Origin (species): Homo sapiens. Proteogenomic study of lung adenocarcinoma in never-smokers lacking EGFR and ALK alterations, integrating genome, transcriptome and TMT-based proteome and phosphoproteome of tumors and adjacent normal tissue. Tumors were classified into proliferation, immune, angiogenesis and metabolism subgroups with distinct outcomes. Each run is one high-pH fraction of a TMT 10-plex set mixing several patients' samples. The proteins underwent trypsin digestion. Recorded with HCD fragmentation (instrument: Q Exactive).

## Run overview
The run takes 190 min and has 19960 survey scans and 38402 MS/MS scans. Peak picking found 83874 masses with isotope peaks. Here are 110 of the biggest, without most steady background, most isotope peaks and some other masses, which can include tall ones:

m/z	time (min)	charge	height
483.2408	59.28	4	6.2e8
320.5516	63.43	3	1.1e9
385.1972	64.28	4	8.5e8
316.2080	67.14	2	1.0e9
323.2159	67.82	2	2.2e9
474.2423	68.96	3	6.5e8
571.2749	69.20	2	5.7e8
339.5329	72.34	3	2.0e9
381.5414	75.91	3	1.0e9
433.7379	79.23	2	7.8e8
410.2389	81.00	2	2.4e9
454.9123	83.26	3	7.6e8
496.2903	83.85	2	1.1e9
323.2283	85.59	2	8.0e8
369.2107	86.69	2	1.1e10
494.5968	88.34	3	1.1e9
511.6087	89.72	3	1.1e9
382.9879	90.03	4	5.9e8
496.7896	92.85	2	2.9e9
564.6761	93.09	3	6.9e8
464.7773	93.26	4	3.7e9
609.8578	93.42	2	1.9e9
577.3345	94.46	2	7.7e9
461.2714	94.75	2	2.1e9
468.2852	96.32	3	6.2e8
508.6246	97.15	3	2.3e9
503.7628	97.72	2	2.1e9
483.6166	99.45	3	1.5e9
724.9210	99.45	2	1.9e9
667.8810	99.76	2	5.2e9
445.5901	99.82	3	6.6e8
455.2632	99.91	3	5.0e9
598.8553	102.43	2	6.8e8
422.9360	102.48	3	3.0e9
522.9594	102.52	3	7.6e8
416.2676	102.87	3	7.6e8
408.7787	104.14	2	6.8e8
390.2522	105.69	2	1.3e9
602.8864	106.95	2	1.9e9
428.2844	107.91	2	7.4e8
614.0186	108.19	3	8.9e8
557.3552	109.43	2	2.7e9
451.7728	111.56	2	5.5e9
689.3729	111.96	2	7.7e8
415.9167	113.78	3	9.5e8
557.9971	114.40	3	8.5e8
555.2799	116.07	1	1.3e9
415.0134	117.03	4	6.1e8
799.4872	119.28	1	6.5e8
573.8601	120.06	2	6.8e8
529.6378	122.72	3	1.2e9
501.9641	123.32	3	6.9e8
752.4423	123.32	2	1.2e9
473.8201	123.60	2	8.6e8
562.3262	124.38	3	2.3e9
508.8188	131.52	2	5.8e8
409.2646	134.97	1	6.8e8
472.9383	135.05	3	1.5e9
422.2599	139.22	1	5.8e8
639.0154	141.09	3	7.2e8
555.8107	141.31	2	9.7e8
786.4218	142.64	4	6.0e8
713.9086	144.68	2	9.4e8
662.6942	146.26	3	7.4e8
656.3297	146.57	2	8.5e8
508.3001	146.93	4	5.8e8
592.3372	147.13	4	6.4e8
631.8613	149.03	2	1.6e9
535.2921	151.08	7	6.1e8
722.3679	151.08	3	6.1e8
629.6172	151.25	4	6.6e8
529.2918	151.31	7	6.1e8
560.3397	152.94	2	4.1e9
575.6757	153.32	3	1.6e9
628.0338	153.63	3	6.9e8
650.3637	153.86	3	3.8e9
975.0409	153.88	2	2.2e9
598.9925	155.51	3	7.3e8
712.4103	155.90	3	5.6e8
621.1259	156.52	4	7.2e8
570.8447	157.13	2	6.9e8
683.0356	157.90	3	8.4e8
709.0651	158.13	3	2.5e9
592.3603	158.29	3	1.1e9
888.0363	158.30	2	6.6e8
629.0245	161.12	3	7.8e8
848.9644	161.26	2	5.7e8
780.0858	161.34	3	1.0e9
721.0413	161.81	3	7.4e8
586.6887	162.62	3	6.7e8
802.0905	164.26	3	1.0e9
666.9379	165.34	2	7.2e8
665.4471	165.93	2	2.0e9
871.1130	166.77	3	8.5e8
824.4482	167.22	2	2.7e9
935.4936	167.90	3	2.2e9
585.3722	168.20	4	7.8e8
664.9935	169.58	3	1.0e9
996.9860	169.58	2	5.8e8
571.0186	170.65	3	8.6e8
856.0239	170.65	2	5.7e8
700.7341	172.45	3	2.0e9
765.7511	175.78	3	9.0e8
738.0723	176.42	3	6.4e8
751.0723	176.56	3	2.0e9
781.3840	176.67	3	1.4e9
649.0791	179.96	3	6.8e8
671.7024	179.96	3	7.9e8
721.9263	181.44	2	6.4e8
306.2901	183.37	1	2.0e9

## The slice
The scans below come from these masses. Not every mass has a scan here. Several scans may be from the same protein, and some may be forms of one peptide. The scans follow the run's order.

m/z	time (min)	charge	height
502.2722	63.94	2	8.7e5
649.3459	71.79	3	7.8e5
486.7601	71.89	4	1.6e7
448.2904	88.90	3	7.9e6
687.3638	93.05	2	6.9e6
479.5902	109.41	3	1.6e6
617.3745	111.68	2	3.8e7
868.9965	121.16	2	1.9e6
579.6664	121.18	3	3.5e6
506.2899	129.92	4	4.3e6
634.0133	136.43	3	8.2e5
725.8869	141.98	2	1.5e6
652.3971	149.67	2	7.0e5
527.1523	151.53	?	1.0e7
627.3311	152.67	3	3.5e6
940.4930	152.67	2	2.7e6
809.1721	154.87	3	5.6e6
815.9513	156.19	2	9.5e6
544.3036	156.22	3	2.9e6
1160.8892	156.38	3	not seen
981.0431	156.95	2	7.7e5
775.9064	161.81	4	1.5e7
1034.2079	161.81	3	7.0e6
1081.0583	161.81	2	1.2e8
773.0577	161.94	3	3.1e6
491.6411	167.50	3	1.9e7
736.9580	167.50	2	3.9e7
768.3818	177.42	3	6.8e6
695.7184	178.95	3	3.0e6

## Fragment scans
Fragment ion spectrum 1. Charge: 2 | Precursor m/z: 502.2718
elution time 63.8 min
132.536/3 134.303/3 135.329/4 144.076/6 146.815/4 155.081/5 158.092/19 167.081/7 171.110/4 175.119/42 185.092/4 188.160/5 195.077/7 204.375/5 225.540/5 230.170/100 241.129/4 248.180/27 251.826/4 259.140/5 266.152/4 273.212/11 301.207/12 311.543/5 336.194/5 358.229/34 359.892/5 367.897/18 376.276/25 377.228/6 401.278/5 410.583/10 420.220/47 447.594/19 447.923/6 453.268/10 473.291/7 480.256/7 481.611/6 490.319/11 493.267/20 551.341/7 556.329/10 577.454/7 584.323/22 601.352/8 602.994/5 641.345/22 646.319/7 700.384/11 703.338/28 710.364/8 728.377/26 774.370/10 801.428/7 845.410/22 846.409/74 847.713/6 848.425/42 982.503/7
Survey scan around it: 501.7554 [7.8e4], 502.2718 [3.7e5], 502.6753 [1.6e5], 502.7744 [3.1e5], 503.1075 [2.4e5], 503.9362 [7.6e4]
Leading candidate: (+229.16)-AGPEGSTR
Assignment confidence: 0.98
Not ruled out: -
Source protein: Phospholipase D2 (PLD2, O14939)
Ion assignments:
- 175.119: y1
- 420.220: y4
- 646.319: y6
- 703.338: y7
- 301.207: b1
- 358.229: b2
- 584.323: b4
- 641.345: b5
- 728.377: b6
- 158.092: y1-NH3
- 259.140: y2-NH3
- 710.364: b6-H2O
- 273.212: a1
- 556.329: a4
- 700.384: a6
- 493.267: parent-H2O++
- 230.170: cleaved tag

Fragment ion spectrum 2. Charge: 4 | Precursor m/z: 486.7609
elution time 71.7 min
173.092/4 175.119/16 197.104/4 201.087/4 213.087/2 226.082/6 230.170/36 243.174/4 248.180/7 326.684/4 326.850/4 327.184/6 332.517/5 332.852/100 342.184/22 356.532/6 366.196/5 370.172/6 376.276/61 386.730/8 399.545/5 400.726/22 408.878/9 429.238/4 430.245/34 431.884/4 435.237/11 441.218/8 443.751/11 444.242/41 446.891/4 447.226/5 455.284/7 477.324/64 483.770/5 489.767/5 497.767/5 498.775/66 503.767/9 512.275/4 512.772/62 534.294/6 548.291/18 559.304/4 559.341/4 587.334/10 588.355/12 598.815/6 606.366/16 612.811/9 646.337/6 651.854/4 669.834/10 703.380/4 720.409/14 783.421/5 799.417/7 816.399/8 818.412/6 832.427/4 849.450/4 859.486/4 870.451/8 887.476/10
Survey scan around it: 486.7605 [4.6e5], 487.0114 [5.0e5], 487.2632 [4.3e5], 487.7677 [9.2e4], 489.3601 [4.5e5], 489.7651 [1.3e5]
Leading candidate: (+229.16)-VREGESHAENETK(+229.16)
Assignment confidence: 0.99
Not ruled out: -
Source protein: Caveolae-associated protein 2 (CAVIN2, O95810)
Ion assignments:
- 376.276: y1
- 477.324: y2
- 606.366: y3
- 720.409: y4
- 849.450: y5
- 243.174: b2++
- 400.726: b5++
- 887.476: b6
- 444.242: b6++
- 512.772: b7++
- 342.184: b7+++
- 548.291: b8++
- 612.811: b9++
- 408.878: b9+++
- 669.834: b10++
- 446.891: b10+++
- 588.355: y3-H2O
- 703.380: y4-NH3
- 832.427: y5-NH3
- 783.421: b5-NH3
- 870.451: b6-NH3
- 435.237: b6-H2O++
- 503.767: b7-H2O++
- 859.486: a6
- 173.092: internal AE-CO
- 201.087: internal AE
- 230.170: cleaved tag
- 447.226: b10+++ M+1

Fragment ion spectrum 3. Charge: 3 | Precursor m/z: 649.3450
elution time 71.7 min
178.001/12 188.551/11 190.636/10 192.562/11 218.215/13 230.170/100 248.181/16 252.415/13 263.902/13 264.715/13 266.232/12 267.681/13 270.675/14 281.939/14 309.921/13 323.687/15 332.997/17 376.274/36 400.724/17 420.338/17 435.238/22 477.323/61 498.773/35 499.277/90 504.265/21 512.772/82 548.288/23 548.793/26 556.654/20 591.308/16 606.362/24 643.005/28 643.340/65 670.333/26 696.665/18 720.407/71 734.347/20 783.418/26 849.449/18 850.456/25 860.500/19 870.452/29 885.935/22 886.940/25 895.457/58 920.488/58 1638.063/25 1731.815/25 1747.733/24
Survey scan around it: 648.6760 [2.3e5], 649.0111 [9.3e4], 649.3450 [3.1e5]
Leading candidate: (+229.16)-VREGESHAENETK(+229.16) with an M+2 precursor
Assignment confidence: 0.99
Not ruled out: -
Source protein: Caveolae-associated protein 2 (CAVIN2, O95810)
Ion assignments:
- 376.274: y1
- 477.323: y2
- 606.362: y3
- 720.407: y4
- 849.449: y5
- 920.488: y6
- 400.724: b5++
- 512.772: b7++
- 548.288: b8++
- 734.347: b11++
- 783.418: b5-NH3
- 870.452: b6-NH3
- 435.238: b6-H2O++
- 504.265: b7-NH3++
- 643.005: parent-NH3+++
- 230.170: cleaved tag
- 548.793: b8++ M+1
- 643.340: parent-NH3+++ M+1
- 850.456: y5 M+1

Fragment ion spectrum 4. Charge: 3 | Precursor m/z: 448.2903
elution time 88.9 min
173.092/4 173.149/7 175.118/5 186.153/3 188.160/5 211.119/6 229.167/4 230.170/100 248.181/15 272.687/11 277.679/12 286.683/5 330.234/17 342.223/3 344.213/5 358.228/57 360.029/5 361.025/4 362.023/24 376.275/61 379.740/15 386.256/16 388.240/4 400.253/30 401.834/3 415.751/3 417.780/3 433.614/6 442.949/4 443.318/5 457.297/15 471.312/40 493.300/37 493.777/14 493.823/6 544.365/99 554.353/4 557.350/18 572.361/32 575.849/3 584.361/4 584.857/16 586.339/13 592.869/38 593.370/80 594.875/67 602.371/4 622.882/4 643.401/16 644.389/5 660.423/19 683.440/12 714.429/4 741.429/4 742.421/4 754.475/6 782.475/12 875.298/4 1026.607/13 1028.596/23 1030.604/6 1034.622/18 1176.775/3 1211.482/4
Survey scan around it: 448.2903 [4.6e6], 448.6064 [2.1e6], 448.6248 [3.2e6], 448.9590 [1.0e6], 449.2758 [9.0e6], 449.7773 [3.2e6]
Leading candidate: (+229.16)-QLTARPAK(+229.16)
Assignment confidence: 0.99
Not ruled out: -
Source protein: Biogenesis of lysosome-related organelles complex 1 subunit 6 (BLOC1S6, Q9UL45)
Ion assignments:
- 376.275: y1
- 544.365: y3
- 272.687: y3++
- 386.256: y5++
- 358.228: b1
- 471.312: b2
- 572.361: b3
- 643.401: b4
- 400.253: b5++
- 683.440: y4-NH3
- 342.223: y4-NH3++
- 754.475: y5-NH3
- 554.353: b3-H2O
- 782.475: b5-NH3
- 330.234: a1
- 443.318: a2
- 230.170: cleaved tag

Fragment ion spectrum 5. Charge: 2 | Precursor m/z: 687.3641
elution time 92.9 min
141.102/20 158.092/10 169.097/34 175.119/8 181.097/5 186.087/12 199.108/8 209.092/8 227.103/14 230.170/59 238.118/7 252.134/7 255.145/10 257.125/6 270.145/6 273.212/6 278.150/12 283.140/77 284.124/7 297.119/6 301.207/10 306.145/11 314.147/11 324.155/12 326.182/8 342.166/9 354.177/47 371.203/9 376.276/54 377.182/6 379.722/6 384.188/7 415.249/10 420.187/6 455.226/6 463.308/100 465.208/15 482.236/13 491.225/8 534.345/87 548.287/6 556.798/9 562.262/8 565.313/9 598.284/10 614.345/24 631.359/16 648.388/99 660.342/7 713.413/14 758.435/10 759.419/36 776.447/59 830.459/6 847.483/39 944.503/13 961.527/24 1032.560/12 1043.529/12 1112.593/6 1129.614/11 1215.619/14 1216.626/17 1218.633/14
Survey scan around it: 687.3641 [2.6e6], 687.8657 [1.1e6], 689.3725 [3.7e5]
Leading candidate: (+42.01)-TTPANAQNASK(+229.16)
Assignment confidence: 0.99
Not ruled out: -
Source protein: E3 ubiquitin-protein ligase RING1 (RING1, Q06587)
Ion assignments:
- 376.276: y1
- 463.308: y2
- 534.345: y3
- 648.388: y4
- 776.447: y5
- 847.483: y6
- 961.527: y7
- 1032.560: y8
- 1129.614: y9
- 565.313: y9++
- 342.166: b3
- 598.284: b6
- 631.359: y4-NH3
- 758.435: y5-H2O
- 759.419: y5-NH3
- 379.722: y5-H2O++
- 830.459: y6-NH3
- 944.503: y7-NH3
- 1112.593: y9-NH3
- 556.798: y9-NH3++
- 227.103: b2-H2O
- 324.155: b3-H2O
- 141.102: internal PA-CO
- 158.092: internal AN-CO
- 169.097: internal PA
- 181.097: internal TP-H2O
- 186.087: internal AN
- 199.108: internal TP
- 252.134: internal TPA-H2O
- 257.125: internal ANA
- 270.145: internal TPA
- 283.140: internal PAN
- 314.147: internal NAQ
- 354.177: internal PANA
- 384.188: internal TPAN
- 482.236: internal PANAQ
- 230.170: cleaved tag

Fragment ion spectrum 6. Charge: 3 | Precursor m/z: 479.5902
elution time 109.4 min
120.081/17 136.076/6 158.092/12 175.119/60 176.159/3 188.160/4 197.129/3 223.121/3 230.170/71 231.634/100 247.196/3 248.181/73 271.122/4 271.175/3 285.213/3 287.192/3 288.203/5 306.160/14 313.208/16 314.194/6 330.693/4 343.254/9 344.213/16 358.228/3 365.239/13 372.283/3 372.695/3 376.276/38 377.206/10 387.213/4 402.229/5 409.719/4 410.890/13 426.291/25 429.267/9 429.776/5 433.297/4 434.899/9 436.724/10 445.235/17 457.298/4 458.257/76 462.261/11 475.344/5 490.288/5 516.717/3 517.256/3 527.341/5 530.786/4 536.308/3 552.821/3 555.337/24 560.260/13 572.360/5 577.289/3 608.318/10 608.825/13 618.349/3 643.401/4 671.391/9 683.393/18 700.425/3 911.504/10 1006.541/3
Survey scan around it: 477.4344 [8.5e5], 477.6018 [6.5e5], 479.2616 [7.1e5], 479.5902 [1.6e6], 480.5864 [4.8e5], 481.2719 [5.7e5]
Leading candidate: (+229.16)-M(+15.99)LEQLDMRR
Assignment confidence: 0.98
Not ruled out: -
Source protein: Spliceosome RNA helicase DDX39B (DDX39B, Q13838) (or a close relative)
Ion assignments:
- 175.119: y1
- 462.261: y3
- 231.634: y3++
- 577.289: y4
- 409.719: y6++
- 530.786: y8++
- 377.206: b1
- 490.288: b2
- 158.092: y1-NH3
- 313.208: y2-H2O
- 314.194: y2-NH3
- 445.235: y3-NH3
- 223.121: y3-NH3++
- 560.260: y4-NH3
- 426.291: b2-CH4SO
- 555.337: b3-CH4SO
- 683.393: b4-CH4SO
- 911.504: b6-CH4SO
- 458.257: parent-CH4SO+++
- 230.170: cleaved tag

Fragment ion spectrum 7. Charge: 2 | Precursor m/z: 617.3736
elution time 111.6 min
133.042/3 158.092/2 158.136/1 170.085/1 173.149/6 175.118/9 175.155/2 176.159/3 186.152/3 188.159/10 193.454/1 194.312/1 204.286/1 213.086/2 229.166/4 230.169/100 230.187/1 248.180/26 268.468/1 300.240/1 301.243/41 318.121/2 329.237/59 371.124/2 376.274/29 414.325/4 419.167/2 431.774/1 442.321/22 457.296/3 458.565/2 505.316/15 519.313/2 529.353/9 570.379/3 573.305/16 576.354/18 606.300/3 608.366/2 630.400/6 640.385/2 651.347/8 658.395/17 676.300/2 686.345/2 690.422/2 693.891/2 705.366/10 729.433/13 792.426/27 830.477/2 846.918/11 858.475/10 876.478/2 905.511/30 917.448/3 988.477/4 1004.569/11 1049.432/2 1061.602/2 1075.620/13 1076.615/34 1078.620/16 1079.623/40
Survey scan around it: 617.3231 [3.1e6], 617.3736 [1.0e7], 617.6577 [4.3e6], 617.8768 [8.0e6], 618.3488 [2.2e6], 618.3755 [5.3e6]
Leading candidate: (+229.16)-VISEAEK(+229.16)
Assignment confidence: 0.99
Not ruled out: -
Source protein: 3-hydroxyisobutyryl-CoA hydrolase, mitochondrial (HIBCH, Q6NVY1)
Ion assignments:
- 376.274: y1
- 505.316: y2
- 576.354: y3
- 792.426: y5
- 905.511: y6
- 329.237: b1
- 442.321: b2
- 529.353: b3
- 658.395: b4
- 729.433: b5
- 858.475: b6
- 640.385: b4-H2O
- 301.243: a1
- 414.325: a2
- 630.400: a4
- 830.477: a6
- 608.366: parent-H2O++
- 230.169: cleaved tag

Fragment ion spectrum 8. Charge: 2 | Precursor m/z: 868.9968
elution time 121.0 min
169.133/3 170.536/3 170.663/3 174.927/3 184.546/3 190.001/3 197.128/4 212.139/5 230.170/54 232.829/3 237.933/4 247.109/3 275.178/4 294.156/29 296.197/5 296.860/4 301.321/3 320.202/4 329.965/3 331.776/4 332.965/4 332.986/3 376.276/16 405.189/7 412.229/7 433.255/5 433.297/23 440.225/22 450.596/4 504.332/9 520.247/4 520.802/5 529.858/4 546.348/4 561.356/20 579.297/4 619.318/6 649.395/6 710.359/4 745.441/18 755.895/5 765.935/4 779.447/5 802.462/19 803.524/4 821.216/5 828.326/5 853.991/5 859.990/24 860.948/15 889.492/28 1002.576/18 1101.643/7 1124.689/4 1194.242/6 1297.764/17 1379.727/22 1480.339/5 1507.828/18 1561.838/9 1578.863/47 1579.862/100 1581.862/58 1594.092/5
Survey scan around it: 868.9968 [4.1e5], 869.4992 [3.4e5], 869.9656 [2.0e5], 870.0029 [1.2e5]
Leading candidate: (+42.01)-SGPRPVVLSGPSGAGK(+229.16)
Assignment confidence: 0.99
Not ruled out: -
Source protein: Guanylate kinase (GUK1, Q16774)
Ion assignments:
- 376.276: y1
- 433.297: y2
- 504.332: y3
- 561.356: y4
- 745.441: y6
- 802.462: y7
- 889.492: y8
- 1002.576: y9
- 1101.643: y10
- 1297.764: y12
- 440.225: b4
- 520.247: b5-NH3
- 619.318: b6-NH3
- 412.229: a4
- 859.990: parent-H2O++
- 296.197: internal PVV
- 230.170: cleaved tag

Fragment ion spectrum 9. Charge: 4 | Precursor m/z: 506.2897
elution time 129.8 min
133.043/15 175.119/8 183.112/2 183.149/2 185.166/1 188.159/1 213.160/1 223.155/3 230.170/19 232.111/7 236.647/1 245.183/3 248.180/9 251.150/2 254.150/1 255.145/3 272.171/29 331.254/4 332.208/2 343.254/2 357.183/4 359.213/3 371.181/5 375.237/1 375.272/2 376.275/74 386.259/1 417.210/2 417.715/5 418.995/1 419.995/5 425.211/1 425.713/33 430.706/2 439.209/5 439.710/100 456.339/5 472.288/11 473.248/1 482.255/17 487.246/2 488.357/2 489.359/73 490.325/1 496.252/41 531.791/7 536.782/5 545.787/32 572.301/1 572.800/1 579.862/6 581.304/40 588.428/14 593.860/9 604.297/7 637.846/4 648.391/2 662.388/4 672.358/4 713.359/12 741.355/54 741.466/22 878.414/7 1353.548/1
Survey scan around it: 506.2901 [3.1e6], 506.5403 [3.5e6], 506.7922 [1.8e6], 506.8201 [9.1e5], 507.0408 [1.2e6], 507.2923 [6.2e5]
Leading candidate: (+229.16)-EMGGHHIVALC(+57.02)VLK(+229.16)
Assignment confidence: 0.99
Not ruled out: -
Source protein: Hypoxanthine-guanine phosphoribosyltransferase (HPRT1, P00492)
Ion assignments:
- 376.275: y1
- 489.359: y2
- 245.183: y2++
- 588.428: y3
- 359.213: b1
- 604.297: b4
- 741.355: b5
- 371.181: b5++
- 878.414: b6
- 439.710: b6++
- 496.252: b7++
- 545.787: b8++
- 581.304: b9++
- 637.846: b10++
- 430.706: b6-H2O++
- 487.246: b7-H2O++
- 536.782: b8-H2O++
- 572.301: b9-H2O++
- 713.359: a5
- 185.166: internal IV-CO
- 213.160: internal IV
- 223.155: internal HI-CO
- 251.150: internal HI
- 133.043: immonium C(cam)
- 230.170: cleaved tag
- 572.800: b9-H2O++ M+1

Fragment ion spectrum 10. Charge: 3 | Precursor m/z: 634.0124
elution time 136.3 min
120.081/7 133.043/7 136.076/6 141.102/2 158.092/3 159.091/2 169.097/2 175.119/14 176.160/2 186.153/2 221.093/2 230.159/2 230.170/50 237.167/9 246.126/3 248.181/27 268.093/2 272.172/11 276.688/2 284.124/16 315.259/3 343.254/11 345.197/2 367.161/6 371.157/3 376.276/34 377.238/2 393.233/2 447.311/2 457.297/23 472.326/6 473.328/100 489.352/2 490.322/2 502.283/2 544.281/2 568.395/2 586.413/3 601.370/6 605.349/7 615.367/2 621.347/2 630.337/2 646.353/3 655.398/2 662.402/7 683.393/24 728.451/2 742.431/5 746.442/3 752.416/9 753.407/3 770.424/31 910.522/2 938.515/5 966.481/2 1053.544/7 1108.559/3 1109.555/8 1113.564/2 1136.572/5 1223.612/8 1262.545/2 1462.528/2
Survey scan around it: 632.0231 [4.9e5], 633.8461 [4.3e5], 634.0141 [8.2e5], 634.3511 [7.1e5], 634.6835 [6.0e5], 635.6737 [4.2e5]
Leading candidate: (+229.16)-INPESPADTC(+57.02)IPK(+229.16)
Assignment confidence: 0.99
Not ruled out: -
Source protein: Tyrosine-protein phosphatase non-receptor type 3 (PTPN3, P26045)
Ion assignments:
- 376.276: y1
- 473.328: y2
- 237.167: y2++
- 586.413: y3
- 746.442: y4
- 343.254: b1
- 457.297: b2
- 683.393: b4
- 770.424: b5
- 938.515: b7
- 1053.544: b8
- 752.416: b5-H2O
- 1136.572: b9-H2O
- 315.259: a1
- 655.398: a4
- 742.431: a5
- 910.522: a7
- 141.102: internal PA-CO
- 169.097: internal PA
- 284.124: internal PAD
- 371.157: internal SPAD
- 133.043: immonium C(cam)
- 230.170: cleaved tag

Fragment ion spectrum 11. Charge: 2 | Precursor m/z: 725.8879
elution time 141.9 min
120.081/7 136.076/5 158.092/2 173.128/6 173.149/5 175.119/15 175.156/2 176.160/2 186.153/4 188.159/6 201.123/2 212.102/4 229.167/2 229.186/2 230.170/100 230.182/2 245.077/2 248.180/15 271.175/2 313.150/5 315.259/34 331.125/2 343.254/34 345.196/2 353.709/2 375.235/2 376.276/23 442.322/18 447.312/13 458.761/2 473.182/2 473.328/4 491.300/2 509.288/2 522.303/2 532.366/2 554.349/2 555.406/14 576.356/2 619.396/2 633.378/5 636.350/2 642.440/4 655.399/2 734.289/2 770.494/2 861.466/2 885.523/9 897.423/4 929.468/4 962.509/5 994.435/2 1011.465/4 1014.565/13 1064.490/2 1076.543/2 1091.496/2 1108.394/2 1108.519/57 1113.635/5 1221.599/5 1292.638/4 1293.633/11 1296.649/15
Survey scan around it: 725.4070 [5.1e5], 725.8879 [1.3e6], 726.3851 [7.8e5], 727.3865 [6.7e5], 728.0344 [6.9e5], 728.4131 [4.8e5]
Leading candidate: (+229.16)-LPNTC(+57.02)NFSIR
Assignment confidence: 0.99
Not ruled out: -
Source protein: Selenocysteine lyase (SCLY, Q96I15)
Ion assignments:
- 175.119: y1
- 375.235: y3
- 522.303: y4
- 636.350: y5
- 897.423: y7
- 1011.465: y8
- 1108.519: y9
- 343.254: b1
- 554.349: b3
- 655.399: b4
- 929.468: b6
- 1076.543: b7
- 158.092: y1-NH3
- 271.175: y2-NH3
- 994.435: y8-NH3
- 1091.496: y9-NH3
- 315.259: a1
- 313.150: internal PNT
- 473.182: internal PNTC(+57.02)
- 734.289: internal PNTC(+57.02)NF
- 120.081: immonium F
- 230.170: cleaved tag
Likely interfering peptide: (+229.16)-IVISQDEVVTNNGEAK(+229.16), 3+, precursor 725.41. Ions: y1 376.276, b2 442.322, y2 447.312, b3 555.406, y3 576.356, y4 633.378, b4 642.440, b5 770.494, y6 861.466, b6 885.523, y7 962.509, b7 1014.565, b8 1113.635

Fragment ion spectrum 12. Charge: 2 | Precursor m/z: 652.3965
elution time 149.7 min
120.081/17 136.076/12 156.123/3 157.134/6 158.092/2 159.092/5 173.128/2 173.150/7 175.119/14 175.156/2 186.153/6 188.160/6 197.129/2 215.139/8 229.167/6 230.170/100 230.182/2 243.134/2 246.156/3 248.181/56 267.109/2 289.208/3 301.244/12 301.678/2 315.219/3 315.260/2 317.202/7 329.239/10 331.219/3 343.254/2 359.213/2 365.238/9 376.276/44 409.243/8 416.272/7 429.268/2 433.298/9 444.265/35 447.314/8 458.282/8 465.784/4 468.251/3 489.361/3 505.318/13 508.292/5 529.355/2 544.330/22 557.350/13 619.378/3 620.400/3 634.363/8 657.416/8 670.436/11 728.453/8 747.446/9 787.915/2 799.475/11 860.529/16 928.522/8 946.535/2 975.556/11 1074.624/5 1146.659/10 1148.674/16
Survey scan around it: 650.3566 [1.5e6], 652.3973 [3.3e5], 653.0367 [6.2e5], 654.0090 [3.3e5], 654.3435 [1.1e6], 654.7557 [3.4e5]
Leading candidate: (+229.16)-VDLLEEK(+229.16)
Assignment confidence: 0.99
Not ruled out: -
Source protein: Epidermal growth factor-like protein 7 (EGFL7, Q9UHF1)
Ion assignments:
- 376.276: y1
- 505.318: y2
- 634.363: y3
- 747.446: y4
- 860.529: y5
- 975.556: y6
- 329.239: b1
- 444.265: b2
- 557.350: b3
- 670.436: b4
- 799.475: b5
- 928.522: b6
- 301.244: a1
- 416.272: a2
- 529.355: a3
- 230.170: cleaved tag

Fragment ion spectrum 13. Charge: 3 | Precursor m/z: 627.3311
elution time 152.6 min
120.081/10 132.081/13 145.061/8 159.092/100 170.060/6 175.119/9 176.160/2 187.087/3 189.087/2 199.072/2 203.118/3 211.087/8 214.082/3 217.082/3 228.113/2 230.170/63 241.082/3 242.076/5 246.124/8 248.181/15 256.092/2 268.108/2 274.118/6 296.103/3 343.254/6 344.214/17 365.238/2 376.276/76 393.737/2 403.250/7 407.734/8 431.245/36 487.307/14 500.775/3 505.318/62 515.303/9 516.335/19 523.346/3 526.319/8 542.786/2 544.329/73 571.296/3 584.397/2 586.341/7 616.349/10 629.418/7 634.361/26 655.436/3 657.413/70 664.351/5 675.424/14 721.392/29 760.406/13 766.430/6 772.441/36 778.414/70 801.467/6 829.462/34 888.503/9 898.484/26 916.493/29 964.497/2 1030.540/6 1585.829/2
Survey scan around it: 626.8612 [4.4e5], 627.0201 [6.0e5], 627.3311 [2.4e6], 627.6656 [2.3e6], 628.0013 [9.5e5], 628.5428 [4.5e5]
Leading candidate: (+229.16)-NSLLN(+0.98)GSWGSEEK(+229.16)
Assignment confidence: 0.99
Not ruled out: -
Source protein: Galectin-4 (LGALS4, P56470)
Ion assignments:
- 376.276: y1
- 505.318: y2
- 634.361: y3
- 721.392: y4
- 778.414: y5
- 964.497: y6
- 344.214: b1
- 431.245: b2
- 544.329: b3
- 657.413: b4
- 772.441: b5
- 829.462: b6
- 916.493: b7
- 487.307: y2-H2O
- 616.349: y3-H2O
- 760.406: y5-H2O
- 526.319: b3-H2O
- 898.484: b7-H2O
- 403.250: a2
- 516.335: a3
- 629.418: a4
- 801.467: a6
- 888.503: a7
- 145.061: internal GS
- 189.087: internal SE-CO
- 199.072: internal SE-H2O
- 217.082: internal SE
- 246.124: internal SW-CO
- 274.118: internal SW
- 159.092: immonium W
- 230.170: cleaved tag

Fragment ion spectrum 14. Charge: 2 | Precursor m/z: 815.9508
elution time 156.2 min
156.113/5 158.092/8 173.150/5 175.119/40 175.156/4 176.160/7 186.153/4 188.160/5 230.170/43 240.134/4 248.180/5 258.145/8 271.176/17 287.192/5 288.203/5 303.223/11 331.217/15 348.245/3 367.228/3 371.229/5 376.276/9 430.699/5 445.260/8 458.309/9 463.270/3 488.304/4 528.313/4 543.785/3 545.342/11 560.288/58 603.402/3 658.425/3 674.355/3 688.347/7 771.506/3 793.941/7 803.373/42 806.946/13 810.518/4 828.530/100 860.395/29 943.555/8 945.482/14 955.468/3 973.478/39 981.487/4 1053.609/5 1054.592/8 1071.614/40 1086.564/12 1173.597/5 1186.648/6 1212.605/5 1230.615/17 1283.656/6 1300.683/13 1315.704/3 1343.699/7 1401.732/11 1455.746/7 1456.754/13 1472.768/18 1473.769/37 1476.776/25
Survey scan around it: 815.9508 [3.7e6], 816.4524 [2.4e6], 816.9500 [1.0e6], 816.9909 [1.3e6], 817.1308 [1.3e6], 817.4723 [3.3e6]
Leading candidate: (+229.16)-TNDQDGLISGILR
Assignment confidence: 0.99
Not ruled out: -
Source protein: TBC1 domain family member 15 (TBC1D15, Q8TC07)
Ion assignments:
- 175.119: y1
- 288.203: y2
- 458.309: y4
- 545.342: y5
- 658.425: y6
- 771.506: y7
- 828.530: y8
- 943.555: y9
- 1071.614: y10
- 1186.648: y11
- 1300.683: y12
- 331.217: b1
- 445.260: b2
- 560.288: b3
- 688.347: b4
- 803.373: b5
- 860.395: b6
- 973.478: b7
- 1086.564: b8
- 1173.597: b9
- 1230.615: b10
- 1343.699: b11
- 158.092: y1-NH3
- 271.176: y2-NH3
- 528.313: y5-NH3
- 810.518: y8-H2O
- 1053.609: y10-H2O
- 1054.592: y10-NH3
- 1283.656: y12-NH3
- 955.468: b7-H2O
- 1212.605: b10-H2O
- 303.223: a1
- 945.482: a7
- 1315.704: a11
- 806.946: parent-H2O++
- 240.134: internal ISG-H2O
- 258.145: internal ISG
- 371.229: internal GLIS
- 230.170: cleaved tag

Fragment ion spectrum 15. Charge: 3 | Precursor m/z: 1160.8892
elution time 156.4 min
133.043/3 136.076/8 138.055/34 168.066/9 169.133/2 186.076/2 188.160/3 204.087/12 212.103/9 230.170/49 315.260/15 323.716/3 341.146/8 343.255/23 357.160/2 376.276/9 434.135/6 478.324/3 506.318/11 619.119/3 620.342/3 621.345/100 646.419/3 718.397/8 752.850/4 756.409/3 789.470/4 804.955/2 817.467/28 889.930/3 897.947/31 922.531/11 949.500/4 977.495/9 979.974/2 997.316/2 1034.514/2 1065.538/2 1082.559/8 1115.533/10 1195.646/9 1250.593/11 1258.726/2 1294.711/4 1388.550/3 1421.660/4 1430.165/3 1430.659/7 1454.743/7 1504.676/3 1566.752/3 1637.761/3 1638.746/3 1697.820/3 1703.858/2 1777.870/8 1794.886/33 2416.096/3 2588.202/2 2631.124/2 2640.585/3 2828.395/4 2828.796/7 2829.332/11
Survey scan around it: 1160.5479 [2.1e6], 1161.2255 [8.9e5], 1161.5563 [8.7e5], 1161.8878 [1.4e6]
Leading candidate: (+229.16)-IYDPVC(+57.02)GTDGNTYPNEC(+57.02)VLC(+57.02)FENRK(+229.16) with an M+1 precursor
Assignment confidence: 0.99
Not ruled out: -
Source protein: Serine protease inhibitor Kazal-type 1 (SPINK1, P00995)
Ion assignments:
- 376.276: y1
- 646.419: y3
- 323.716: y3++
- 922.531: y5
- 1082.559: y6
- 1195.646: y7
- 1294.711: y8
- 1454.743: y9
- 1697.820: y11
- 1794.886: y12
- 897.947: y12++
- 1115.533: y16++
- 1430.165: y22++
- 343.255: b1
- 506.318: b2
- 621.345: b3
- 718.397: b4
- 817.467: b5
- 977.495: b6
- 1034.514: b7
- 1250.593: b9
- 1421.660: b11
- 1065.538: y6-NH3
- 1566.752: y10-NH3
- 1777.870: y12-NH3
- 315.260: a1
- 478.324: a2
- 789.470: a5
- 949.500: a6
- 212.103: internal PN
- 341.146: internal PNE
- 357.160: internal PVC(+57.02)
- 434.135: internal C(+57.02)GTD
- 133.043: immonium C(cam)
- 136.076: immonium Y
- 230.170: cleaved tag
- 1430.659: y22++ M+1

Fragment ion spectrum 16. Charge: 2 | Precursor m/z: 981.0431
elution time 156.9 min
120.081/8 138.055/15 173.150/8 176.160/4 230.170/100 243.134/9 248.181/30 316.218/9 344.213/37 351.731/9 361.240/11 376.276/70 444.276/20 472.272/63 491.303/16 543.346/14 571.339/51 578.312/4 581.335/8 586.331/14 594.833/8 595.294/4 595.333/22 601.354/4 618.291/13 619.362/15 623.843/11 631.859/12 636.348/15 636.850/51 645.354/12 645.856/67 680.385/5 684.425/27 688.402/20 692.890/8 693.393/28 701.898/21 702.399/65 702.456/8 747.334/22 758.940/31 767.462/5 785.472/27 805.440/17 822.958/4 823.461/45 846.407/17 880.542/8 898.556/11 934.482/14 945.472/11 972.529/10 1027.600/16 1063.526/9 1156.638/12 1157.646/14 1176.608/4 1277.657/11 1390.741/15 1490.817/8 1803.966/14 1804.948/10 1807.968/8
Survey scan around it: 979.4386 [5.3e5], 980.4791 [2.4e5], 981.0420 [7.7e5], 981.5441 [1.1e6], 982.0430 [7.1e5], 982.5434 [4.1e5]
Leading candidate: (+229.16)-NQVLTLEEWQDK(+229.16)
Assignment confidence: 0.99
Not ruled out: -
Source protein: Thiopurine S-methyltransferase (TPMT, P51580)
Ion assignments:
- 376.276: y1
- 491.303: y2
- 619.362: y3
- 805.440: y4
- 934.482: y5
- 1063.526: y6
- 1176.608: y7
- 1277.657: y8
- 1390.741: y9
- 344.213: b1
- 472.272: b2
- 571.339: b3
- 684.425: b4
- 785.472: b5
- 898.556: b6
- 1027.600: b7
- 1156.638: b8
- 601.354: y3-H2O
- 767.462: b5-H2O
- 880.542: b6-H2O
- 316.218: a1
- 444.276: a2
- 543.346: a3
- 972.529: parent-NH3++
- 230.170: cleaved tag
- 1157.646: b8 M+1

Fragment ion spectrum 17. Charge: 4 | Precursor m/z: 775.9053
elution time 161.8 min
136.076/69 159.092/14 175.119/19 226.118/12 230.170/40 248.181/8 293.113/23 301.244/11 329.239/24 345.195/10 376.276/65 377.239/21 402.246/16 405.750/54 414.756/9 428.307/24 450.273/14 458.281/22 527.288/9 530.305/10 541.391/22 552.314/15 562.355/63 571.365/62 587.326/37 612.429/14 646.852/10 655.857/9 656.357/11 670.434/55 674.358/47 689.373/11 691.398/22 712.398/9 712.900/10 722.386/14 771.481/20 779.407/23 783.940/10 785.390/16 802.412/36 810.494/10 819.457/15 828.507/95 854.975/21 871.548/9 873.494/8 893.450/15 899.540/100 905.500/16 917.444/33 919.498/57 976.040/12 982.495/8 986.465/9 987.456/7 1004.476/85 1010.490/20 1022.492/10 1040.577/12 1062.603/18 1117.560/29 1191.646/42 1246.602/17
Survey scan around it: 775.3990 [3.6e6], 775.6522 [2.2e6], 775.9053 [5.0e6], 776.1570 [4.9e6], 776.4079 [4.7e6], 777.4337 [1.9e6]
Leading candidate: (+229.16)-VVLATDPDADRLAAAELQENGC(+57.02)WK(+229.16)
Assignment confidence: 0.99
Not ruled out: -
Source protein: Glucose 1,6-bisphosphate synthase (PGM2L1, Q6PCE3)
Ion assignments:
- 376.276: y1
- 562.355: y2
- 722.386: y3
- 779.407: y4
- 893.450: y5
- 1022.492: y6
- 329.239: b1
- 428.307: b2
- 541.391: b3
- 612.429: b4
- 828.507: b6
- 1040.577: b8
- 783.940: b13++
- 819.457: b14++
- 854.975: b15++
- 919.498: b16++
- 976.040: b17++
- 1004.476: y6-H2O
- 1246.602: y8-NH3
- 810.494: b6-H2O
- 301.244: a1
- 159.092: immonium W
- 230.170: cleaved tag

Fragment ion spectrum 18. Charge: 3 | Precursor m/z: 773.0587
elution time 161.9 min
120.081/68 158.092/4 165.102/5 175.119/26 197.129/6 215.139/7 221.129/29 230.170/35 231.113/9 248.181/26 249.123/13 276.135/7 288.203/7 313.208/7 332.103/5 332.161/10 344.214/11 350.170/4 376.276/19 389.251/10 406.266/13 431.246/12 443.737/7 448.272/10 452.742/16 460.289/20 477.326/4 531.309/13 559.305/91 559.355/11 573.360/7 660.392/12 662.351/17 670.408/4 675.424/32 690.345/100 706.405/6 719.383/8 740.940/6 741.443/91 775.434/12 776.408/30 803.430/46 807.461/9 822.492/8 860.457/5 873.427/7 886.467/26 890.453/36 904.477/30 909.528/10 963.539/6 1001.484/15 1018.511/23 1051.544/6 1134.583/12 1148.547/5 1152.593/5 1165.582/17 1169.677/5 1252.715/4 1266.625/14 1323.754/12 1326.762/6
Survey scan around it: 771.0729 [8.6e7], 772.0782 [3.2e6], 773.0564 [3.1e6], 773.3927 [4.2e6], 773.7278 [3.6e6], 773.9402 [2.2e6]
Leading candidate: (+229.16)-NSQMITFTFQNGC(+57.02)VATLR
Assignment confidence: 0.99
Not ruled out: -
Source protein: Glucose 1,6-bisphosphate synthase (PGM2L1, Q6PCE3)
Ion assignments:
- 175.119: y1
- 288.203: y2
- 389.251: y3
- 460.289: y4
- 559.355: y5
- 719.383: y6
- 776.408: y7
- 890.453: y8
- 1018.511: y9
- 1165.582: y10
- 1266.625: y11
- 344.214: b1
- 431.246: b2
- 559.305: b3
- 690.345: b4
- 803.430: b5
- 904.477: b6
- 1051.544: b7
- 1152.593: b8
- 158.092: y1-NH3
- 873.427: y8-NH3
- 1001.484: y9-NH3
- 1148.547: y10-NH3
- 886.467: b6-H2O
- 1134.583: b8-H2O
- 531.309: a3
- 662.351: a4
- 775.434: a5
- 197.129: internal IT-H2O
- 215.139: internal IT
- 221.129: internal TF-CO
- 231.113: internal TF-H2O
- 249.123: internal TF
- 276.135: internal FQ
- 332.103: internal NGC(+57.02)
- 332.161: internal TFT-H2O
- 350.170: internal TFT
- 120.081: immonium F
- 230.170: cleaved tag

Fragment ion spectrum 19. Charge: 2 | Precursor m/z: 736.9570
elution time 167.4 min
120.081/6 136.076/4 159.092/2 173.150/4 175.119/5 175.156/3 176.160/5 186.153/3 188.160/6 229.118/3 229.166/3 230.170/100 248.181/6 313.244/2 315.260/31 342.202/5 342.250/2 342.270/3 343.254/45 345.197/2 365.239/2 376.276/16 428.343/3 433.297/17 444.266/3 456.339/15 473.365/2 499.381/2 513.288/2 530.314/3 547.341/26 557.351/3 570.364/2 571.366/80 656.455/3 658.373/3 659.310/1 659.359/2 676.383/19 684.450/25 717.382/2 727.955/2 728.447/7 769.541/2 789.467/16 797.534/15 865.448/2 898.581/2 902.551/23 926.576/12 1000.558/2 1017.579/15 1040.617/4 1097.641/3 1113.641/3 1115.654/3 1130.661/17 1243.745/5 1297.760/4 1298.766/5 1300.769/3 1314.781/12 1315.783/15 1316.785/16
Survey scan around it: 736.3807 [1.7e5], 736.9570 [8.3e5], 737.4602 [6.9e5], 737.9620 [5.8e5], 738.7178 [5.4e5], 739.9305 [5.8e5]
Leading candidate: (+229.16)-IIDLLENGK(+229.16)
Assignment confidence: 0.99
Not ruled out: -
Source protein: Glucose 1,6-bisphosphate synthase (PGM2L1, Q6PCE3)
Ion assignments:
- 376.276: y1
- 433.297: y2
- 547.341: y3
- 676.383: y4
- 789.467: y5
- 902.551: y6
- 1017.579: y7
- 1130.661: y8
- 343.254: b1
- 456.339: b2
- 571.366: b3
- 684.450: b4
- 797.534: b5
- 926.576: b6
- 1040.617: b7
- 1097.641: b8
- 530.314: y3-NH3
- 658.373: y4-H2O
- 659.359: y4-NH3
- 1000.558: y7-NH3
- 1113.641: y8-NH3
- 315.260: a1
- 428.343: a2
- 656.455: a4
- 769.541: a5
- 898.581: a6
- 727.955: parent-H2O++
- 728.447: parent-NH3++
- 229.118: internal ID
- 342.202: internal IDL
- 230.170: cleaved tag

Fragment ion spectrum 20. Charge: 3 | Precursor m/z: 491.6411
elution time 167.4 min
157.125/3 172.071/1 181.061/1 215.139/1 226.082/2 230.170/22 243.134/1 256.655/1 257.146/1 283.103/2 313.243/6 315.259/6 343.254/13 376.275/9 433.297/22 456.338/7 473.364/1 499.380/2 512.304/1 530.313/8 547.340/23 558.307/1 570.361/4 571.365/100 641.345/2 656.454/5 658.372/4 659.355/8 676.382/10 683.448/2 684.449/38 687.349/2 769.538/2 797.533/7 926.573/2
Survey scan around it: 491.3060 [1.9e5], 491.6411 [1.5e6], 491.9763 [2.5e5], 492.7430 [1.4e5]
Same neutral mass as scan 19, at another charge and at about the same time. The peaks in common include scan 19's b3, b4, b5, b6, y1, y2, y3 and y4.
Leading candidate: (+229.16)-IIDLLENGK(+229.16)
Assignment confidence: 0.99
Not ruled out: -
Source protein: Glucose 1,6-bisphosphate synthase (PGM2L1, Q6PCE3)
Ion assignments:
- 376.275: y1
- 433.297: y2
- 547.340: y3
- 676.382: y4
- 343.254: b1
- 456.338: b2
- 571.365: b3
- 684.449: b4
- 797.533: b5
- 926.573: b6
- 530.313: y3-NH3
- 658.372: y4-H2O
- 659.355: y4-NH3
- 315.259: a1
- 656.454: a4
- 769.538: a5
- 172.071: internal NG
- 215.139: internal LE-CO
- 243.134: internal LE
- 230.170: cleaved tag

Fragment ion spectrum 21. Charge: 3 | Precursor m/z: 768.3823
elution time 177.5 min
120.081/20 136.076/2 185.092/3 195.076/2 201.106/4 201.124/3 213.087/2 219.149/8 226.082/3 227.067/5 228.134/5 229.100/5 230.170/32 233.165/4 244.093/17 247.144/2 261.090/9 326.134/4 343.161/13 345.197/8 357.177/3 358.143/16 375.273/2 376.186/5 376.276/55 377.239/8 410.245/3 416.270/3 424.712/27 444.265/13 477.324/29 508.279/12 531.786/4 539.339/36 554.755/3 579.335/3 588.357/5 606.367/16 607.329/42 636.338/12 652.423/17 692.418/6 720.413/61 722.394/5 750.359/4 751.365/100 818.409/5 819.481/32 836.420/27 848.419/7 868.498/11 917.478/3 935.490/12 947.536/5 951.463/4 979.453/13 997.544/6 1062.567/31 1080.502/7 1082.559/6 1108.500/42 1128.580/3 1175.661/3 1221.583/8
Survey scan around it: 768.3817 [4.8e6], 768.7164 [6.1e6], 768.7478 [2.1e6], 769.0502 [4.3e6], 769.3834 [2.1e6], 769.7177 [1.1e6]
Leading candidate: (+229.16)-FMQDPMEIFVDDETK(+229.16)
Assignment confidence: 0.99
Not ruled out: -
Source protein: Spliceosome RNA helicase DDX39B (DDX39B, Q13838)
Ion assignments:
- 376.276: y1
- 477.324: y2
- 606.367: y3
- 836.420: y5
- 935.490: y6
- 1082.559: y7
- 377.239: b1
- 508.279: b2
- 636.338: b3
- 751.365: b4
- 848.419: b5
- 979.453: b6
- 1108.500: b7
- 1221.583: b8
- 588.357: y3-H2O
- 818.409: y5-H2O
- 917.478: y6-H2O
- 951.463: a6
- 1080.502: a7
- 185.092: internal DP-CO
- 201.106: internal PM-CO
- 213.087: internal DP
- 219.149: internal FV-CO
- 229.100: internal PM
- 244.093: internal QD
- 247.144: internal FV
- 261.090: internal ME
- 358.143: internal PME
- 120.081: immonium F
- 230.170: cleaved tag

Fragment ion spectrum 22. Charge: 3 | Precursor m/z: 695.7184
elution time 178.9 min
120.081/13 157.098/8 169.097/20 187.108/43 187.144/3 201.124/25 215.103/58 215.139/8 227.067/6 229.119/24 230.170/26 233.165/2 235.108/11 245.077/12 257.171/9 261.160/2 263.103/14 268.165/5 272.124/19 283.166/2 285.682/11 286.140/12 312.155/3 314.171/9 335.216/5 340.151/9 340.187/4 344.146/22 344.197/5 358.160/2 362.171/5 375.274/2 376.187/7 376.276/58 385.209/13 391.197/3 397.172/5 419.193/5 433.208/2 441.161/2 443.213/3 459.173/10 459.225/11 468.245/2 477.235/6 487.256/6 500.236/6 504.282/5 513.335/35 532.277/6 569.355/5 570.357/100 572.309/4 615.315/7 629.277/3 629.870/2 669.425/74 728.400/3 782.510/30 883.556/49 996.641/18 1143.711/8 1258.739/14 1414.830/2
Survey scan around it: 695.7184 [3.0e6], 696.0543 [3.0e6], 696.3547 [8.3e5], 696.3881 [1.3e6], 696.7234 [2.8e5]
Leading candidate: VDVEDLGVDFLTIVGHK(+229.16)
Assignment confidence: 0.99
Not ruled out: -
Source protein: Selenocysteine lyase (SCLY, Q96I15)
Ion assignments:
- 376.276: y1
- 513.335: y2
- 257.171: y2++
- 570.357: y3
- 285.682: y3++
- 669.425: y4
- 335.216: y4++
- 782.510: y5
- 883.556: y6
- 996.641: y7
- 1143.711: y8
- 1258.739: y9
- 629.870: y9++
- 1414.830: y11
- 215.103: b2
- 314.171: b3
- 443.213: b4
- 187.108: a2
- 157.098: internal GV
- 187.144: internal LT-CO
- 201.124: internal VE-CO
- 215.139: internal LT
- 227.067: internal ED-H2O
- 229.119: internal VE
- 233.165: internal FL-CO
- 235.108: internal DF-CO
- 245.077: internal ED
- 261.160: internal FL
- 263.103: internal DF
- 272.124: internal GVD
- 286.140: internal DLG
- 340.151: internal EDL-H2O
- 344.146: internal DVE
- 358.160: internal EDL
- 362.171: internal VDF
- 376.187: internal DFL
- 385.209: internal DLGV
- 419.193: internal GVDF
- 459.173: internal DVED
- 477.235: internal DFLT
- 120.081: immonium F
- 230.170: cleaved tag

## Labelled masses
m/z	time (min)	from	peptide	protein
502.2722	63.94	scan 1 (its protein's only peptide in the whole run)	(+229.16)-AGPEGSTR	PLD2 (rests on one peptide)
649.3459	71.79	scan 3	(+229.16)-VREGESHAENETK(+229.16) with an M+2 precursor	CAVIN2
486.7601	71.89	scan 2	(+229.16)-VREGESHAENETK(+229.16)	CAVIN2
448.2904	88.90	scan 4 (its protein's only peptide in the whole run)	(+229.16)-QLTARPAK(+229.16)	BLOC1S6 (rests on one peptide)
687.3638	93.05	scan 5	(+42.01)-TTPANAQNASK(+229.16)	RING1
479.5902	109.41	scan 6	(+229.16)-M(+15.99)LEQLDMRR	DDX39B (or a close relative)
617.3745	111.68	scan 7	(+229.16)-VISEAEK(+229.16)	HIBCH
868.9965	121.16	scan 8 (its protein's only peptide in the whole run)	(+42.01)-SGPRPVVLSGPSGAGK(+229.16)	GUK1 (rests on one peptide)
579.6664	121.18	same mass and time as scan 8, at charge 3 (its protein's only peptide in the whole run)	(+42.01)-SGPRPVVLSGPSGAGK(+229.16)	GUK1 (rests on one peptide)
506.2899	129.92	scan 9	(+229.16)-EMGGHHIVALC(+57.02)VLK(+229.16)	HPRT1
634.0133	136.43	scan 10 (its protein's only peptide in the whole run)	(+229.16)-INPESPADTC(+57.02)IPK(+229.16)	PTPN3 (rests on one peptide)
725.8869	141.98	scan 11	(+229.16)-LPNTC(+57.02)NFSIR	SCLY
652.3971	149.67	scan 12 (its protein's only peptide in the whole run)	(+229.16)-VDLLEEK(+229.16)	EGFL7 (rests on one peptide)
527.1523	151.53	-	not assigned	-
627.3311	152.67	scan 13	(+229.16)-NSLLN(+0.98)GSWGSEEK(+229.16)	LGALS4
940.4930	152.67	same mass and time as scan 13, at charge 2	(+229.16)-NSLLN(+0.98)GSWGSEEK(+229.16)	LGALS4
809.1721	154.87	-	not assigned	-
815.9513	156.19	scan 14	(+229.16)-TNDQDGLISGILR	TBC1D15
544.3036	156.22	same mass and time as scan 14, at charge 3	(+229.16)-TNDQDGLISGILR	TBC1D15
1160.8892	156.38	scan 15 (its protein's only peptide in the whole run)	(+229.16)-IYDPVC(+57.02)GTDGNTYPNEC(+57.02)VLC(+57.02)FENRK(+229.16) with an M+1 precursor	SPINK1 (rests on one peptide)
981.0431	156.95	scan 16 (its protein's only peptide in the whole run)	(+229.16)-NQVLTLEEWQDK(+229.16)	TPMT (rests on one peptide)
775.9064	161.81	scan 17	(+229.16)-VVLATDPDADRLAAAELQENGC(+57.02)WK(+229.16)	PGM2L1
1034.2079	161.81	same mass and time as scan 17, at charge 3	(+229.16)-VVLATDPDADRLAAAELQENGC(+57.02)WK(+229.16)	PGM2L1
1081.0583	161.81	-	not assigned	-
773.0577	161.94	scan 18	(+229.16)-NSQMITFTFQNGC(+57.02)VATLR	PGM2L1
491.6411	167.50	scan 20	(+229.16)-IIDLLENGK(+229.16)	PGM2L1
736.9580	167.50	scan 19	(+229.16)-IIDLLENGK(+229.16)	PGM2L1
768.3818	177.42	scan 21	(+229.16)-FMQDPMEIFVDDETK(+229.16)	DDX39B
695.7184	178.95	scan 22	VDVEDLGVDFLTIVGHK(+229.16)	SCLY

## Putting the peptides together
- Scans 6 and 21: 2 peptides of Spliceosome RNA helicase DDX39B (DDX39B, Q13838). These scans cover residues 201-209 and 242-256 of its 428 residues. 1 of the peptides could also come from a close relative.
- Scans 11 and 22: 2 peptides of Selenocysteine lyase (SCLY, Q96I15). These scans cover residues 243-259 and 355-364 of its 445 residues.
- Scans 17, 18, 19 and 20: 3 peptides of Glucose 1,6-bisphosphate synthase (PGM2L1, Q6PCE3). These scans cover residues 327-350, 419-427 and 551-568 of its 622 residues.